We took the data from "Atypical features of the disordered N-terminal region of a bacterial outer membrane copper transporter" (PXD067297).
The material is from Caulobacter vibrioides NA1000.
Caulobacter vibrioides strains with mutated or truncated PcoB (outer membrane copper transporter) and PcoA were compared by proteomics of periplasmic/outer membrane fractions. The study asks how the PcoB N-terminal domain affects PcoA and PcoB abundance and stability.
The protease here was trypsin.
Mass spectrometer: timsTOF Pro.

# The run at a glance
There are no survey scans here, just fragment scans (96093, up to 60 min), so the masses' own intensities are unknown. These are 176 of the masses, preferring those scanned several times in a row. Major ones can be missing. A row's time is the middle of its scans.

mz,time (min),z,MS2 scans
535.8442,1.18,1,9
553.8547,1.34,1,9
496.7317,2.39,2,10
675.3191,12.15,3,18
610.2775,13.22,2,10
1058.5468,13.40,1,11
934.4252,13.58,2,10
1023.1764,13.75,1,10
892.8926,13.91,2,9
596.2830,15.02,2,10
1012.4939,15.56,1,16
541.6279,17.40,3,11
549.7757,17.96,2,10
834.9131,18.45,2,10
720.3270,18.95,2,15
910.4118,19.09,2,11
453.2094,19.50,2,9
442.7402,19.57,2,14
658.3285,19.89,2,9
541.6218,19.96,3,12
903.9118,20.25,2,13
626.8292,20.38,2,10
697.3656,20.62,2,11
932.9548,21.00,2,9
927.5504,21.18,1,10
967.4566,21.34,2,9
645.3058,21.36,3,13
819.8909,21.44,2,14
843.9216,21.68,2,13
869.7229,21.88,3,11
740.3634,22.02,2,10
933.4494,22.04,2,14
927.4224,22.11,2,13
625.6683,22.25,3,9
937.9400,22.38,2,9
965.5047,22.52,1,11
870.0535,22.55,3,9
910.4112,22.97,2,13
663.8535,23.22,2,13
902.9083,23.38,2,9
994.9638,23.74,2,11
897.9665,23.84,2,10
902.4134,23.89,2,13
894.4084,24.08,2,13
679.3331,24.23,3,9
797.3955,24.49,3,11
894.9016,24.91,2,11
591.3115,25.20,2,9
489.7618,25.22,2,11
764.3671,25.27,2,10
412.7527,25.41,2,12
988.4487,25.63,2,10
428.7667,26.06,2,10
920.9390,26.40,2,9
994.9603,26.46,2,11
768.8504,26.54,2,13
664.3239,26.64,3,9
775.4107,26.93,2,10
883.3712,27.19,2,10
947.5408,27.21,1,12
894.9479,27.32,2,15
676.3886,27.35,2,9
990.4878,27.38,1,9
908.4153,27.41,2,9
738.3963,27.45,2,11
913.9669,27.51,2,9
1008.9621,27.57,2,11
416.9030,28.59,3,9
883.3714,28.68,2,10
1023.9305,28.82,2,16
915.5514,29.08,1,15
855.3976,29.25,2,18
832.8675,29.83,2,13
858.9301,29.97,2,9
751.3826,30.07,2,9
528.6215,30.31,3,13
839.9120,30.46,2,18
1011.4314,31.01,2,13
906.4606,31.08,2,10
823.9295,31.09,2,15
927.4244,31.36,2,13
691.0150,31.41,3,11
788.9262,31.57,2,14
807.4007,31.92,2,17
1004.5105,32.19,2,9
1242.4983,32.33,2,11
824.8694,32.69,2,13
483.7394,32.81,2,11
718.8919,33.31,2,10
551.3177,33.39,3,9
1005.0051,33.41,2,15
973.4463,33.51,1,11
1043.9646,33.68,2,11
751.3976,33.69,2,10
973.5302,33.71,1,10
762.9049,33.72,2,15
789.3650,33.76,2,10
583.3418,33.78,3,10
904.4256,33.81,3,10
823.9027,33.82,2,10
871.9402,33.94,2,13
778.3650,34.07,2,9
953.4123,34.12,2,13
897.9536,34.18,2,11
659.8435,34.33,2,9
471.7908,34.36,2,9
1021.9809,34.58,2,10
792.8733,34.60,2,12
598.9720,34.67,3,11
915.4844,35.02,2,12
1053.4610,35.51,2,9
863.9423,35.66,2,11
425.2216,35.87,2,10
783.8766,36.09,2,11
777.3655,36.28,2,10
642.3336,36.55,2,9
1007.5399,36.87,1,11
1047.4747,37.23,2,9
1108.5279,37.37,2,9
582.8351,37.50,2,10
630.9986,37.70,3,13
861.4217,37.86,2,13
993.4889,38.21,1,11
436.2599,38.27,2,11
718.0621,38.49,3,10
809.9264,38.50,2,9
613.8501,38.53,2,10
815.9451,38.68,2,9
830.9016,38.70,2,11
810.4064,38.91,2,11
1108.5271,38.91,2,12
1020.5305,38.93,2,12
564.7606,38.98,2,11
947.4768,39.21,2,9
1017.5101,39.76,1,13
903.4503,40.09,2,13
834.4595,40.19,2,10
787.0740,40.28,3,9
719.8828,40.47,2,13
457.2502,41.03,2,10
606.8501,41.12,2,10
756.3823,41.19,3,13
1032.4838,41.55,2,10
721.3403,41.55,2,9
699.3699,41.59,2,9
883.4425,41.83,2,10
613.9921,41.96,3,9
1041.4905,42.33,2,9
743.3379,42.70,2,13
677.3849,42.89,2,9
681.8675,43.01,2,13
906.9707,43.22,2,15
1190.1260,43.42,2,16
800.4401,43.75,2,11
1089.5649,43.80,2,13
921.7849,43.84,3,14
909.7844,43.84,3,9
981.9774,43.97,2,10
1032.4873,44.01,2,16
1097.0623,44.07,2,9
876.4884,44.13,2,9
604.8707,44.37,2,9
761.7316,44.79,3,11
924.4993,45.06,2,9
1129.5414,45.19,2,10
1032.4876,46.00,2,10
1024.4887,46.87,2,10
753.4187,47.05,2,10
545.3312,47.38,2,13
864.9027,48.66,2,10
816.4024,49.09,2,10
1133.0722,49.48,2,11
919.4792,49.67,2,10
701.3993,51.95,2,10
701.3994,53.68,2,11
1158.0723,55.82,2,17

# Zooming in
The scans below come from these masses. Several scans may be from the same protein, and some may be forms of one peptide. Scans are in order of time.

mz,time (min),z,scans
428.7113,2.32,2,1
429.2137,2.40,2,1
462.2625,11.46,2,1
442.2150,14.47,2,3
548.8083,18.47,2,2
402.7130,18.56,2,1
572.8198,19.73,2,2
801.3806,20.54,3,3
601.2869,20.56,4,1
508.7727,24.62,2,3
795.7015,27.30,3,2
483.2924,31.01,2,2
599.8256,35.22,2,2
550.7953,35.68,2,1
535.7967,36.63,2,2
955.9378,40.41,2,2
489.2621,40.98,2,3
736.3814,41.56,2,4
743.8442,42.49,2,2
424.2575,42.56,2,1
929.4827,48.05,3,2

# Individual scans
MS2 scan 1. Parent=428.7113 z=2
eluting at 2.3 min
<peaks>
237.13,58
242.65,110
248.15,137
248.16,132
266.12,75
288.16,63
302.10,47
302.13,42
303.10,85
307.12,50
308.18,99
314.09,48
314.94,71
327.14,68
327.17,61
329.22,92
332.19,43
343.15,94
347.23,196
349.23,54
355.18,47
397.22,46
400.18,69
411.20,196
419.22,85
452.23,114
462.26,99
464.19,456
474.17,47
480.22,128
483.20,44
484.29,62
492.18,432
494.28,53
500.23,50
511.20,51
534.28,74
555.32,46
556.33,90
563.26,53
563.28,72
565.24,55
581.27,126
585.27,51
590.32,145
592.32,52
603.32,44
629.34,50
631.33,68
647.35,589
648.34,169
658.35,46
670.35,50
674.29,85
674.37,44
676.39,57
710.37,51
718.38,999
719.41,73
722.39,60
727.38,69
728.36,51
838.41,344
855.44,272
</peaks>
Best candidate: EGDAHVTK, 0.99
From: Acetyl-coenzyme A synthetase (acsA, Q9A2I0)
Peak identities:
- 242.65: y4 2+
- 248.16: y2
- 302.10: b3
- 327.17: y6-NH3 2+
- 329.22: y3-H2O
- 347.23: y3
- 355.18: y7-H2O 2+
- 484.29: y4
- 492.18: b5-H2O
- 555.32: y5
- 670.35: y6
- 727.38: y7

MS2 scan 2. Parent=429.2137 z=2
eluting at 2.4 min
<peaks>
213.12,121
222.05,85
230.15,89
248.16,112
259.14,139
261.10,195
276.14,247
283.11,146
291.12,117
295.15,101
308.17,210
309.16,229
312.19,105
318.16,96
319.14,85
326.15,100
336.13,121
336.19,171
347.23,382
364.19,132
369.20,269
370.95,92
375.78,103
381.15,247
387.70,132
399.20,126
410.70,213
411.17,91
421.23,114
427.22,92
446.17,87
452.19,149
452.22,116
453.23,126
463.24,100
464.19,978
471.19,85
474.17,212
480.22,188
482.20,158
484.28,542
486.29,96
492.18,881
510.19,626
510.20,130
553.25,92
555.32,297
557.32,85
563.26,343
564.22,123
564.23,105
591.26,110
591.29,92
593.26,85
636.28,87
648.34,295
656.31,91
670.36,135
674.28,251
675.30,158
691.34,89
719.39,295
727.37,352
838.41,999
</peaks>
Best candidate: EGDAHVTK with an M+1 precursor, 0.99
From: Acetyl-coenzyme A synthetase (acsA, Q9A2I0)
Peak identities:
- 230.15: y2-H2O
- 248.16: y2
- 308.17: int. AHV
- 347.23: y3
- 364.19: y7 2+
- 482.20: a5
- 484.28: y4
- 492.18: b5-H2O
- 510.19: b5
- 555.32: y5
- 591.26: b6-H2O
- 670.36: y6
- 727.37: y7

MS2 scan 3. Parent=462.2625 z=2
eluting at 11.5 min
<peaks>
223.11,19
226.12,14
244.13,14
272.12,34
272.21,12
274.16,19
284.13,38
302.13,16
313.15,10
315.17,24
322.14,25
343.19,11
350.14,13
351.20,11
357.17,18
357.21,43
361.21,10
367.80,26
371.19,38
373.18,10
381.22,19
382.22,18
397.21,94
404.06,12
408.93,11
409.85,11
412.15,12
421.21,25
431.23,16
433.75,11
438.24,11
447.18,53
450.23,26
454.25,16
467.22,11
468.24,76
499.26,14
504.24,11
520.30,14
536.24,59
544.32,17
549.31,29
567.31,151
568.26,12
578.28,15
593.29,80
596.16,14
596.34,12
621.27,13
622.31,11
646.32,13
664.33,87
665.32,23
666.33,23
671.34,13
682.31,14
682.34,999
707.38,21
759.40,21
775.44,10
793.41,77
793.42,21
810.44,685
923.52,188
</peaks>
Best candidate: IKDVSYAK, 0.99
From: Acetyl-coenzyme A synthetase (acsA, Q9A2I0)
Peak identities:
- 244.13: int. KD
- 302.13: int. DVS
- 357.21: b3
- 397.21: y7-NH3 2+
- 421.21: int. VSYA
- 450.23: y4-H2O
- 468.24: y4
- 549.31: y5-H2O
- 567.31: y5
- 664.33: y6-H2O
- 665.32: y6-NH3
- 682.34: y6
- 759.40: b7-H2O
- 793.41: y7-NH3
- 810.44: y7
- 923.52: precursor

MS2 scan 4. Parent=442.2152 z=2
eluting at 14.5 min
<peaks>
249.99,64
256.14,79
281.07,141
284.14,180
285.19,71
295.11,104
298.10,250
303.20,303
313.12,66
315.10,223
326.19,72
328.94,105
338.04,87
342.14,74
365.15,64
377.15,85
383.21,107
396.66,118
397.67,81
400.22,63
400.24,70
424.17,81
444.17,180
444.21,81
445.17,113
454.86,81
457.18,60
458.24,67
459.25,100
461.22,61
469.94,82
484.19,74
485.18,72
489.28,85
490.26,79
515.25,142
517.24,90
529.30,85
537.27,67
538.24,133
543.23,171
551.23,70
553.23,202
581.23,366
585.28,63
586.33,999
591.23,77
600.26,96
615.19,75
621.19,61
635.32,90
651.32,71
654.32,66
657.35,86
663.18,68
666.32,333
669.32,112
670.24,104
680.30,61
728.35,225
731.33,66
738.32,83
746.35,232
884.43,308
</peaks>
Best candidate: HC(+57.02)PWVGK, 0.99
From: Acetyl-coenzyme A synthetase (acsA, Q9A2I0)
Peak identities:
- 285.19: y3-H2O
- 298.10: b2
- 303.20: y3
- 383.21: int. PWV
- 444.17: int. C(+57.02)PW
- 489.28: y4
- 543.23: int. C(+57.02)PWV
- 553.23: a4
- 581.23: b4
- 586.33: y5
- 680.30: b5
- 746.35: y6

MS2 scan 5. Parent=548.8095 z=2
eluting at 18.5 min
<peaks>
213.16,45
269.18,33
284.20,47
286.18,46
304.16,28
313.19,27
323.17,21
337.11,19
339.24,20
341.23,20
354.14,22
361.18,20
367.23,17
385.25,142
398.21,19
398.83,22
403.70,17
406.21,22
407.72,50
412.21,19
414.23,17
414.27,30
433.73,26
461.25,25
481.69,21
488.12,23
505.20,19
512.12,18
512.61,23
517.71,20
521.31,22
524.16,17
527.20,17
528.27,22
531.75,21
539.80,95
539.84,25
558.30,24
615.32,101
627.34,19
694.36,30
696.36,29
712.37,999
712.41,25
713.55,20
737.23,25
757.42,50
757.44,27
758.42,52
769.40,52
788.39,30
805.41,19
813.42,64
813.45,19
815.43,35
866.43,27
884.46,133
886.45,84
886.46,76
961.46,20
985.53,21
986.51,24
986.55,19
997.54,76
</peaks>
Best candidate: VLATPGPASGAR, 0.99
From: Capsular polysaccharide biosynthesis protein (CCNA_00668, A0A0H3C7I7)
Peak identities:
- 213.16: b2
- 284.20: b3
- 286.18: int. LAT
- 323.17: int. PGPA
- 367.23: b4-H2O
- 385.25: b4
- 398.21: y9-H2O 2+
- 433.73: y10-H2O 2+
- 461.25: y5
- 521.31: b6-H2O
- 539.80: precursor-H2O 2+
- 558.30: y6
- 615.32: y7
- 694.36: y8-H2O
- 712.37: y8
- 813.42: y9
- 884.46: y10
- 997.54: y11

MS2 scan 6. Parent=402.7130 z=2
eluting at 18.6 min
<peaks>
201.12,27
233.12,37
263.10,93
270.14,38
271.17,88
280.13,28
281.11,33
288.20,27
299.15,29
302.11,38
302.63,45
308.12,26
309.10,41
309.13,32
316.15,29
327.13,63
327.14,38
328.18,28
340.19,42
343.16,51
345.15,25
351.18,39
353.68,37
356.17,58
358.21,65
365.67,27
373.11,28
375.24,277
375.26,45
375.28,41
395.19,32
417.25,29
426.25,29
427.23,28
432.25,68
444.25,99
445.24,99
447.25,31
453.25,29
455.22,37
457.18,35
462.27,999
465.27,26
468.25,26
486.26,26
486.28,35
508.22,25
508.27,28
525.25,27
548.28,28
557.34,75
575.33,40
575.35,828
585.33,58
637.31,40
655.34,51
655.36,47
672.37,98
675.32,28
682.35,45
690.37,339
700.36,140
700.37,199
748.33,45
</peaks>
Best candidate: NDLSSLR, 0.99
From: Acetyl-coenzyme A synthetase (acsA, Q9A2I0)
Peak identities:
- 201.12: int. LS
- 271.17: y2-NH3
- 288.20: y2
- 343.16: b3
- 358.21: y3-NH3
- 375.24: y3
- 444.25: y4-H2O
- 445.24: y4-NH3
- 462.27: y4
- 557.34: y5-H2O
- 575.35: y5
- 672.37: y6-H2O
- 690.37: y6

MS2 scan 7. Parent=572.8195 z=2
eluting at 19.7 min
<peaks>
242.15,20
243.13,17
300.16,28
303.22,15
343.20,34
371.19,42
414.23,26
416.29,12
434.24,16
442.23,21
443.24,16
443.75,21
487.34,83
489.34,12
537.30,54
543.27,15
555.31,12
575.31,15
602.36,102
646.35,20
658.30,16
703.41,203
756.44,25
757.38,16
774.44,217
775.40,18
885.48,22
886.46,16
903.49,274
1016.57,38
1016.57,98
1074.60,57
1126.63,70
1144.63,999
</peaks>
Best candidate: AGIEATDALRK, 0.99
From: Acetyl-coenzyme A synthetase (acsA, Q9A2I0)
Peak identities:
- 242.15: b3
- 243.13: int. IE
- 300.16: int. GIE
- 303.22: y2
- 343.20: y6-H2O 2+
- 371.19: b4
- 414.23: a5
- 416.29: y3
- 442.23: b5
- 443.24: y8-H2O 2+
- 487.34: y4
- 537.30: y10 2+
- 543.27: b6
- 602.36: y5
- 658.30: b7
- 703.41: y6
- 756.44: y7-H2O
- 774.44: y7
- 885.48: y8-H2O
- 886.46: y8-NH3
- 903.49: y8
- 1016.57: y9
- 1144.63: precursor

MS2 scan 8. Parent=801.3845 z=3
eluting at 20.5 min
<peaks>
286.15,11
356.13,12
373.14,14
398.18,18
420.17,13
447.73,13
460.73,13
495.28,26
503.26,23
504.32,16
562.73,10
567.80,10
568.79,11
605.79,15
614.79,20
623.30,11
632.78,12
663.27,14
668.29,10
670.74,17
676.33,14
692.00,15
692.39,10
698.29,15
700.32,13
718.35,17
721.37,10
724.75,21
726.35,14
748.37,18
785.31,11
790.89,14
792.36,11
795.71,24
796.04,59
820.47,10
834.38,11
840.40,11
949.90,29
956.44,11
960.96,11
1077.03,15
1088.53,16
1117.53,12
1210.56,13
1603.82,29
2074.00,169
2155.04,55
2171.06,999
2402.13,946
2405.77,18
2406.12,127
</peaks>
Best candidate: C(+57.02)APPGNKPETSEENAC(+57.02)RPFLK, 0.90
From: Type-5 uracil-DNA glycosylase (CCNA_01618, A0A0H3C7W0)
Peak identities:
- 503.26: y8 2+
- 504.32: y4
- 567.80: y9 2+
- 623.30: y10-H2O 2+
- 692.00: y18 3+
- 726.35: y12 2+
- 795.71: precursor-NH3 3+
- 796.04: precursor-NH3 3+ isotope
- 949.90: b17 2+
- 1077.03: y19-H2O 2+
- 1117.53: y9-NH3
- 2074.00: y18
- 2171.06: y19
- 2402.13: precursor

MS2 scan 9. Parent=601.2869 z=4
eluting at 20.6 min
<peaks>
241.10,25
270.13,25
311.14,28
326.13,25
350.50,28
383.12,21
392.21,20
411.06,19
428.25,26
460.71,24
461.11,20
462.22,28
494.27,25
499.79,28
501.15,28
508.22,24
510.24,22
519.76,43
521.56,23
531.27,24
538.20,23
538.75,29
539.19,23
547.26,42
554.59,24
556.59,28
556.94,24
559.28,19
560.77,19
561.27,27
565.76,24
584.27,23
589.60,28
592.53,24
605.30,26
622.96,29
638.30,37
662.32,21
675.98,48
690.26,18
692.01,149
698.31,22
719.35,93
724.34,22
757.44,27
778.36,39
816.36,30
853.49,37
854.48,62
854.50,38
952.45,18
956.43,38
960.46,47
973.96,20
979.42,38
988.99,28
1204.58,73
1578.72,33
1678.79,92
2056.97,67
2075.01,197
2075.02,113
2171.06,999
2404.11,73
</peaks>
Best candidate: C(+57.02)APPGNKPETSEENAC(+57.02)RPFLK, 0.60
From: Type-5 uracil-DNA glycosylase (CCNA_01618, A0A0H3C7W0), if the peptide is right
Peak identities:
- 559.28: y9-NH3 2+
- 561.27: b11-H2O 2+
- 692.01: y18 3+
- 960.46: y16 2+
- 988.99: y17 2+
- 2056.97: y18-NH3
- 2171.06: y19

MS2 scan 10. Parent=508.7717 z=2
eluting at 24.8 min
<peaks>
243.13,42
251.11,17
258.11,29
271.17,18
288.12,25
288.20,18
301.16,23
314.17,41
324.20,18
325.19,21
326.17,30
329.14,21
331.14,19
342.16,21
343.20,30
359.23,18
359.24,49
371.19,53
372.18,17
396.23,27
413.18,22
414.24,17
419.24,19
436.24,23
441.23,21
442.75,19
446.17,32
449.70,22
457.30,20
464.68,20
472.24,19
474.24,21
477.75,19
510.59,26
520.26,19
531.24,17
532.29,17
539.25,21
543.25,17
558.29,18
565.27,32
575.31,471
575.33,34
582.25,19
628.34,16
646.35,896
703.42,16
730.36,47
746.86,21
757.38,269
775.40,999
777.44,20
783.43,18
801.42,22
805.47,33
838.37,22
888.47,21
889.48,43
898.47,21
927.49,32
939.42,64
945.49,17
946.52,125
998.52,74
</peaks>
Compared with scan 7, the neutral mass is about 128.10 Da lighter. Recurring here: that scan's b4. Moved by the same mass: scan 7's y4 to 359.24 (y3 here), y6 to 575.31 (y5 here), y7 to 646.35 (y6 here), y8 to 775.40 (y7 here), y9 to 888.47 (y8 here).
Best candidate: AGIEATDALR, 0.99
From: Acetyl-coenzyme A synthetase (acsA, Q9A2I0)
Peak identities:
- 243.13: int. IE
- 271.17: y2-NH3
- 359.24: y3
- 371.19: b4
- 558.29: y5-NH3
- 575.31: y5
- 628.34: y6-H2O
- 646.35: y6
- 757.38: y7-H2O
- 775.40: y7
- 888.47: y8
- 927.49: y9-H2O
- 945.49: y9

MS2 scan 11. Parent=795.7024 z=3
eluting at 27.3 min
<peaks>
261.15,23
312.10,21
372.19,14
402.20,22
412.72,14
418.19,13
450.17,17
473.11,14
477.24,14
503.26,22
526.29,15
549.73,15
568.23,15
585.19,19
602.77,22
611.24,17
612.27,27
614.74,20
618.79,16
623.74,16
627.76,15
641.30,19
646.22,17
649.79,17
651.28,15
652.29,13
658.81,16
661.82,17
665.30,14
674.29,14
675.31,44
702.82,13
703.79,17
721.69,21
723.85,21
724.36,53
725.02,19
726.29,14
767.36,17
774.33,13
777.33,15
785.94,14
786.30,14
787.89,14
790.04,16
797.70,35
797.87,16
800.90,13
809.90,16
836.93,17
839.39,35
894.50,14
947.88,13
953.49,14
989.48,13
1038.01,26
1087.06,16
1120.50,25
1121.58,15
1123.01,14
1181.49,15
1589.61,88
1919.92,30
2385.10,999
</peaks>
Best candidate: C(+39.99)APPGNKPETSEENAC(+57.02)RPFLK, 0.35
From: Type-5 uracil-DNA glycosylase (CCNA_01618, A0A0H3C7W0), if the peptide is right
Peak identities:
- 312.10: b3
- 503.26: y8 2+
- 724.36: y19 3+
- 774.33: b15-H2O 2+
- 790.04: precursor-NH3 3+
- 839.39: y14 2+
- 1919.92: y16
- 2385.10: precursor

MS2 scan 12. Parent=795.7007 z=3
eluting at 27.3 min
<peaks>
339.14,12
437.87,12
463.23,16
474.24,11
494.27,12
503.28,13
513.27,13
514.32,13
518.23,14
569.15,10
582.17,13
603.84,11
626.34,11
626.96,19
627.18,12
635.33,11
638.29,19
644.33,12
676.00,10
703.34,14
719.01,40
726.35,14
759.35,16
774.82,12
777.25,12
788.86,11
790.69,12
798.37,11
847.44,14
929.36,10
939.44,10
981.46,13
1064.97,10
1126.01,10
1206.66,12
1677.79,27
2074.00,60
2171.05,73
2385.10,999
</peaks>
Best candidate: C(+39.99)APPGNKPETSEENAC(+57.02)RPFLK, 0.40
From: Type-5 uracil-DNA glycosylase (CCNA_01618, A0A0H3C7W0), if the peptide is right
Peak identities:
- 518.23: b10 2+
- 726.35: y12 2+
- 1677.79: y14
- 2074.00: y18
- 2171.05: y19
- 2385.10: precursor

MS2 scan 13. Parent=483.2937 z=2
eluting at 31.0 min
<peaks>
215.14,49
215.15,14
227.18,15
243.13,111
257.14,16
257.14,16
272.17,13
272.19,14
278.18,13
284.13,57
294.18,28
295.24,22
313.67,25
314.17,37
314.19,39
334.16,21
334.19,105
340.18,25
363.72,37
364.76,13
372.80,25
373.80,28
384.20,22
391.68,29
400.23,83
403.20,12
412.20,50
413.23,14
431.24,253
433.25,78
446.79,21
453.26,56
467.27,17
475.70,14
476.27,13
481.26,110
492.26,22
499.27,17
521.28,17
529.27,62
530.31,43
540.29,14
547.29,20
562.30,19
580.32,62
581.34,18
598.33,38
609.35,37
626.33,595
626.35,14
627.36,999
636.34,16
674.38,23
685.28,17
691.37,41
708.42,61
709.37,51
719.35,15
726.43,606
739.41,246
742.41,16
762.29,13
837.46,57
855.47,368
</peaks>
Best candidate: LILPEGAPR, 0.99
From: Capsular polysaccharide biosynthesis protein (CCNA_00668, A0A0H3C7I7)
Peak identities:
- 227.18: b2
- 272.17: y2
- 313.67: y6 2+
- 340.18: int. LPE
- 400.23: y4
- 529.27: y5
- 626.33: y6
- 739.41: y7

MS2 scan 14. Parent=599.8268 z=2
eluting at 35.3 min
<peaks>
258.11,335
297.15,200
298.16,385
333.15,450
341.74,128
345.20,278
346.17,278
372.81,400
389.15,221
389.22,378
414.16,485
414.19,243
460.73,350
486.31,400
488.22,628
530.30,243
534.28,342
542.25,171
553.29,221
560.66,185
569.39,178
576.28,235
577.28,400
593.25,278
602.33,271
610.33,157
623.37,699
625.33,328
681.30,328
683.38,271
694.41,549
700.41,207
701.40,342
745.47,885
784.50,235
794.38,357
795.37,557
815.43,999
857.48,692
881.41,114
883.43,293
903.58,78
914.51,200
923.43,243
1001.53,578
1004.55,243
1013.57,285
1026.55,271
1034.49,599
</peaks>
Best candidate: GQGVYAYVTLK, 0.90
From: Acetyl-coenzyme A synthetase (acsA, Q9A2I0)
Peak identities:
- 488.22: b5-NH3
- 576.28: b6
- 623.37: y5
- 694.41: y6
- 857.48: y7
- 1013.57: y9

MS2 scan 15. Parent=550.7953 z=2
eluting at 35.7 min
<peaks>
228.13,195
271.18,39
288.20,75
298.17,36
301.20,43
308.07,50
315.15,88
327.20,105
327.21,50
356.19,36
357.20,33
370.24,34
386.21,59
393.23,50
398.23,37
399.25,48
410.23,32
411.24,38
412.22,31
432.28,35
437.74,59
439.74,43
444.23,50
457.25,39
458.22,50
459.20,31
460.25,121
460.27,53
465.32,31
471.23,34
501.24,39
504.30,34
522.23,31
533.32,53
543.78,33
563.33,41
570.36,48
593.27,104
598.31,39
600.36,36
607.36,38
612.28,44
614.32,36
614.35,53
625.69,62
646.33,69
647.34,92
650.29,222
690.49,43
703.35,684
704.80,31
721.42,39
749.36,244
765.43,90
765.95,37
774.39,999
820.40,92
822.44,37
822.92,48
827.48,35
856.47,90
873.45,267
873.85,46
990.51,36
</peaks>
Best candidate: GAVVAGWGDLR, 0.99
From: Capsular polysaccharide biosynthesis protein (CCNA_00668, A0A0H3C7I7)
Peak identities:
- 228.13: b3
- 288.20: y2
- 315.15: y5-NH3 2+
- 327.21: b4
- 398.23: b5
- 460.25: y4
- 646.33: y5
- 703.35: y6
- 774.39: y7
- 873.45: y8

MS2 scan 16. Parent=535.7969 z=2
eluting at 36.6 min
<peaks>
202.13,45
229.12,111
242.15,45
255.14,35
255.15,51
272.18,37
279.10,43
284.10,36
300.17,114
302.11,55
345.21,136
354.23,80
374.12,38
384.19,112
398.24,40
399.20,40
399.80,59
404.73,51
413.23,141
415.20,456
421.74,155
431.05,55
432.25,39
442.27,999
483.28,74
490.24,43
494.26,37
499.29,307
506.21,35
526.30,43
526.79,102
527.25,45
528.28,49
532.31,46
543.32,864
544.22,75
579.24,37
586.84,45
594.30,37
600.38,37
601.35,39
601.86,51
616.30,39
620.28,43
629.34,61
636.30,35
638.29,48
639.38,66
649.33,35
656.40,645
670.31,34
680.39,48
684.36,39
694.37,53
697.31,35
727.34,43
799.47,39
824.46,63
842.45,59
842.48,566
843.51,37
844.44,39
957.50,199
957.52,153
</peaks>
Best candidate: LDWITPPTK, 0.99
From: Acetyl-coenzyme A synthetase (acsA, Q9A2I0)
Peak identities:
- 229.12: b2
- 272.18: int. WI-CO
- 300.17: int. WI
- 345.21: y3
- 413.23: y7-NH3 2+
- 415.20: b3
- 421.74: y7 2+
- 442.27: y4
- 526.79: precursor-H2O 2+
- 528.28: b4
- 543.32: y5
- 629.34: b5
- 639.38: y6-NH3
- 656.40: y6
- 824.46: y7-H2O
- 842.48: y7
- 957.50: y8

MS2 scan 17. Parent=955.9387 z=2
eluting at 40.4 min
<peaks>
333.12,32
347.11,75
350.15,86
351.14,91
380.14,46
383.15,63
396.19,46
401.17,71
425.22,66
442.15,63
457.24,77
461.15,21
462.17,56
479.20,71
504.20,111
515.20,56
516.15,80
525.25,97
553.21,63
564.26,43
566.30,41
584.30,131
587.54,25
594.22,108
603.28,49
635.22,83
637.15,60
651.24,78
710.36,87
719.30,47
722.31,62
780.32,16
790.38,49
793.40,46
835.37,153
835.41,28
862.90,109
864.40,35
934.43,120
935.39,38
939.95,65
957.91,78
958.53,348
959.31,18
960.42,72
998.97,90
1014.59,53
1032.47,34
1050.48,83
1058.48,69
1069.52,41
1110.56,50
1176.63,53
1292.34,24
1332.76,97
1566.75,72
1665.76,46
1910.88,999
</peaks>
Best candidate: WYEDGVLNVSANC(+57.02)IDR, 0.90
From: Acetyl-coenzyme A synthetase (acsA, Q9A2I0)
Peak identities:
- 350.15: b2
- 479.20: b3
- 594.22: b4
- 651.24: b5
- 835.37: y7
- 862.90: y15 2+
- 934.43: y8
- 960.42: b8-NH3
- 1058.48: b9-H2O
- 1910.88: precursor

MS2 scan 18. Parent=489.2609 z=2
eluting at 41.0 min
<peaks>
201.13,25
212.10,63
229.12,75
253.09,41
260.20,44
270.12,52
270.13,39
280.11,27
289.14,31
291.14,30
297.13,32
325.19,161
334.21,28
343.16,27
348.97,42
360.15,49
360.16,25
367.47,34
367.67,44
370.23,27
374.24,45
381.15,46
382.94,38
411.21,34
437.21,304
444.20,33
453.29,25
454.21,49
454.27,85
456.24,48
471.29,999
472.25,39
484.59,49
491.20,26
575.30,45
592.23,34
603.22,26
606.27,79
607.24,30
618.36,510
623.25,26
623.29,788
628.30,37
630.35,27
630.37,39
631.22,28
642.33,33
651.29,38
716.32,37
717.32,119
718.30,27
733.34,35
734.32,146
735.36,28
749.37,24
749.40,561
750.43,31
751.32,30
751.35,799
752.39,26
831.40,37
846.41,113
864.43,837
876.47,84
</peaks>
Best candidate: LDMFPNLK, 0.99
From: Type-5 uracil-DNA glycosylase (CCNA_01618, A0A0H3C7W0)
Peak identities:
- 212.10: int. PN
- 229.12: b2
- 260.20: y2
- 325.19: int. PNL
- 360.16: b3
- 374.24: y3
- 454.27: y4-NH3
- 471.29: y4
- 618.36: y5
- 749.40: y6
- 831.40: b7
- 846.41: y7-H2O
- 864.43: y7

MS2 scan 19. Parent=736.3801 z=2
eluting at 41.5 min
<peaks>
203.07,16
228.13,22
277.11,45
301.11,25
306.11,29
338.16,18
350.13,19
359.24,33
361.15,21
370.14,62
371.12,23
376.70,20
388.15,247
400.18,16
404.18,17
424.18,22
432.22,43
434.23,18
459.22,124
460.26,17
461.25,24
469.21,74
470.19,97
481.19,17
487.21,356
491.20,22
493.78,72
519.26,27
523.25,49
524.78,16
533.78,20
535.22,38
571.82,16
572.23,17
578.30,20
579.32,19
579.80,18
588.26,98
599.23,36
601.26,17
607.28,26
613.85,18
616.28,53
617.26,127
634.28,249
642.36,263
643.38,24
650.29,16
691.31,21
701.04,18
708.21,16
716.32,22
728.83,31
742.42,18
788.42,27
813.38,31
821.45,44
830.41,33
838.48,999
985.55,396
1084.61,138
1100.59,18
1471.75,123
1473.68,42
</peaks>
Best candidate: SDGQVFPVPADLAR, 0.90
From: Acetyl-coenzyme A synthetase (acsA, Q9A2I0)
Peak identities:
- 203.07: b2
- 301.11: int. DGQ
- 359.24: y3
- 370.14: b4-H2O
- 371.12: b4-NH3
- 388.15: b4
- 400.18: int. DGQV
- 432.22: int. GQVF
- 459.22: a5
- 469.21: b5-H2O
- 487.21: b5
- 617.26: b6-NH3
- 634.28: b6
- 642.36: y6
- 813.38: b8-NH3
- 821.45: y8-NH3
- 830.41: b8
- 838.48: y8
- 985.55: y9
- 1084.61: y10
- 1471.75: precursor

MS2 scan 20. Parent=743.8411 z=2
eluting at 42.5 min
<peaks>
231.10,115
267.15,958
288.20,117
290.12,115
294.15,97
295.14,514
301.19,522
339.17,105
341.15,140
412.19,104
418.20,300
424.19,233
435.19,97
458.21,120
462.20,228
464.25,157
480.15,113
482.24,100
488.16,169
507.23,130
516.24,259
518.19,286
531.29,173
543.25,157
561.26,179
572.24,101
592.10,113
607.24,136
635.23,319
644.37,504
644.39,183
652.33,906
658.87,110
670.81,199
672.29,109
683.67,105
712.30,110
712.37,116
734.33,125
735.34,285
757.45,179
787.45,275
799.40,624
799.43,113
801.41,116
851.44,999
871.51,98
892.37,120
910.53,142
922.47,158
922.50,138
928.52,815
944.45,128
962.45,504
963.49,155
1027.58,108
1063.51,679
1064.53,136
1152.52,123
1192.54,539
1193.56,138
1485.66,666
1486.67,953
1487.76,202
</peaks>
Best candidate: FFETYFSTYPGK, 0.90
From: Acetyl-coenzyme A synthetase (acsA, Q9A2I0)
Peak identities:
- 267.15: a2
- 295.14: b2
- 301.19: y3
- 412.19: int. TYF
- 424.19: b3
- 464.25: y4
- 507.23: b4-H2O
- 652.33: y6
- 735.34: precursor-NH3 2+
- 799.40: y7
- 944.45: y8-H2O
- 962.45: y8
- 1063.51: y9
- 1192.54: y10
Probable co-eluting peptide: FGEDDAPM(+15.99)TAFIR/2 at m/z 743.34, with y2 288.20, b6 635.23, y7 851.44, y8 922.47, y10 1152.52

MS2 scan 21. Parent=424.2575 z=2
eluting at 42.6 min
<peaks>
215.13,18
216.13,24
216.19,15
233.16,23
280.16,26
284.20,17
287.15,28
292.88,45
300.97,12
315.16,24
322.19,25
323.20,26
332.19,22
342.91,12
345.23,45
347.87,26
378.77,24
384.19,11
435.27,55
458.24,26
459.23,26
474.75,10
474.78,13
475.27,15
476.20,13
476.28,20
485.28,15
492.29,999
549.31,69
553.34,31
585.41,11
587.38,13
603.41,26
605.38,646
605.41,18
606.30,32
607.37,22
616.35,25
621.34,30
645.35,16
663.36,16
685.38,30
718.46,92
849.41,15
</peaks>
Best candidate: ELIGLFR, 0.99
From: Capsular polysaccharide biosynthesis protein (CCNA_00668, A0A0H3C7I7)
Peak identities:
- 284.20: int. LIG
- 322.19: y2
- 435.27: y3
- 475.27: y4-NH3
- 492.29: y4
- 605.38: y5
- 718.46: y6

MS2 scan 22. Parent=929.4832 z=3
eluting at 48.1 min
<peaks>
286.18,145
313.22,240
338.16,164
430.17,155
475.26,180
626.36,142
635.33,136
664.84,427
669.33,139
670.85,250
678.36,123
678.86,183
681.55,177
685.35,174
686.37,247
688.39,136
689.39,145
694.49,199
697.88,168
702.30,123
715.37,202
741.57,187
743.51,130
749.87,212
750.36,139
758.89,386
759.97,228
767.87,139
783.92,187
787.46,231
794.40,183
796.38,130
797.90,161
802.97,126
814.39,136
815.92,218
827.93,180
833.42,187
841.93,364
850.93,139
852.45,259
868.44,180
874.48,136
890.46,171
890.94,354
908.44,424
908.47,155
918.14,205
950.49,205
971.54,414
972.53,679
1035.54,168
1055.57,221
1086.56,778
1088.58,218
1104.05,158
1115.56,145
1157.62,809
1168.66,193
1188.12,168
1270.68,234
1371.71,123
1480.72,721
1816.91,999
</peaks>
Best candidate: KIAENELGSLGDTSTLADPSVVDDLVK, 0.90
From: Acetyl-coenzyme A synthetase (acsA, Q9A2I0)
Peak identities:
- 286.18: int. TLA
- 313.22: b3
- 664.84: b13 2+
- 685.35: b6
- 686.37: y13 2+
- 688.39: y6
- 749.87: b15-H2O 2+
- 750.36: b15-NH3 2+
- 758.89: b15 2+
- 787.46: y7
- 841.93: b17-H2O 2+
- 850.93: b17 2+
- 874.48: y8
- 908.44: b18 2+
- 971.54: y9
- 1055.57: b10
- 1086.56: y10
- 1157.62: y11
- 1270.68: y12
- 1371.71: y13

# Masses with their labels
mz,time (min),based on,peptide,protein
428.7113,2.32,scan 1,EGDAHVTK,acsA
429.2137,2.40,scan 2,EGDAHVTK with an M+1 precursor,acsA
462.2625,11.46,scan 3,IKDVSYAK,acsA
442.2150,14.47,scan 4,HC(+57.02)PWVGK,acsA
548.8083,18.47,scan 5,VLATPGPASGAR,Capsular polysaccharide biosynthesis protein (A0A0H3C7I7)
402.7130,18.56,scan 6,NDLSSLR,acsA
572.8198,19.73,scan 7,AGIEATDALRK,acsA
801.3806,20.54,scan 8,C(+57.02)APPGNKPETSEENAC(+57.02)RPFLK,Type-5 uracil-DNA glycosylase (A0A0H3C7W0)
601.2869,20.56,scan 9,C(+57.02)APPGNKPETSEENAC(+57.02)RPFLK (uncertain),"Type-5 uracil-DNA glycosylase (A0A0H3C7W0), if the peptide is right"
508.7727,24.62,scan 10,AGIEATDALR,acsA
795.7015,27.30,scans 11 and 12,C(+39.99)APPGNKPETSEENAC(+57.02)RPFLK (only a guess),"Type-5 uracil-DNA glycosylase (A0A0H3C7W0), if the peptide is right"
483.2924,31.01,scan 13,LILPEGAPR,Capsular polysaccharide biosynthesis protein (A0A0H3C7I7)
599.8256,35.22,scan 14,GQGVYAYVTLK,acsA
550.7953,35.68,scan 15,GAVVAGWGDLR,Capsular polysaccharide biosynthesis protein (A0A0H3C7I7)
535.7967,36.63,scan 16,LDWITPPTK,acsA
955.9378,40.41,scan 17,WYEDGVLNVSANC(+57.02)IDR,acsA
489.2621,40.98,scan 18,LDMFPNLK,Type-5 uracil-DNA glycosylase (A0A0H3C7W0)
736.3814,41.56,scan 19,SDGQVFPVPADLAR,acsA
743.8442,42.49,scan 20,FFETYFSTYPGK,acsA
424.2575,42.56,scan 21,ELIGLFR,Capsular polysaccharide biosynthesis protein (A0A0H3C7I7)
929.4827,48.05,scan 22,KIAENELGSLGDTSTLADPSVVDDLVK,acsA

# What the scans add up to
- Scans 1, 2, 3, 4, 6, 7, 10, 14, 16, 17, 19, 20 and 22: 12 peptides of Acetyl-coenzyme A synthetase (acsA, Q9A2I0). These scans cover residues 3-16, 47-63, 70-85, 209-215, 366-380, 483-494, 555-576 and 616-642 of its 647 residues.
- Scans 5, 13, 15 and 21: 4 peptides of Capsular polysaccharide biosynthesis protein (CCNA_00668, A0A0H3C7I7). These scans cover residues 94-102, 106-116, 199-210 and 252-258 of its 350 residues.
- Scans 8 and 18: 2 peptides of Type-5 uracil-DNA glycosylase (CCNA_01618, A0A0H3C7W0). These scans cover residues 120-140 and 143-150 of its 225 residues. Scans 9, 11 and 12 may belong here too.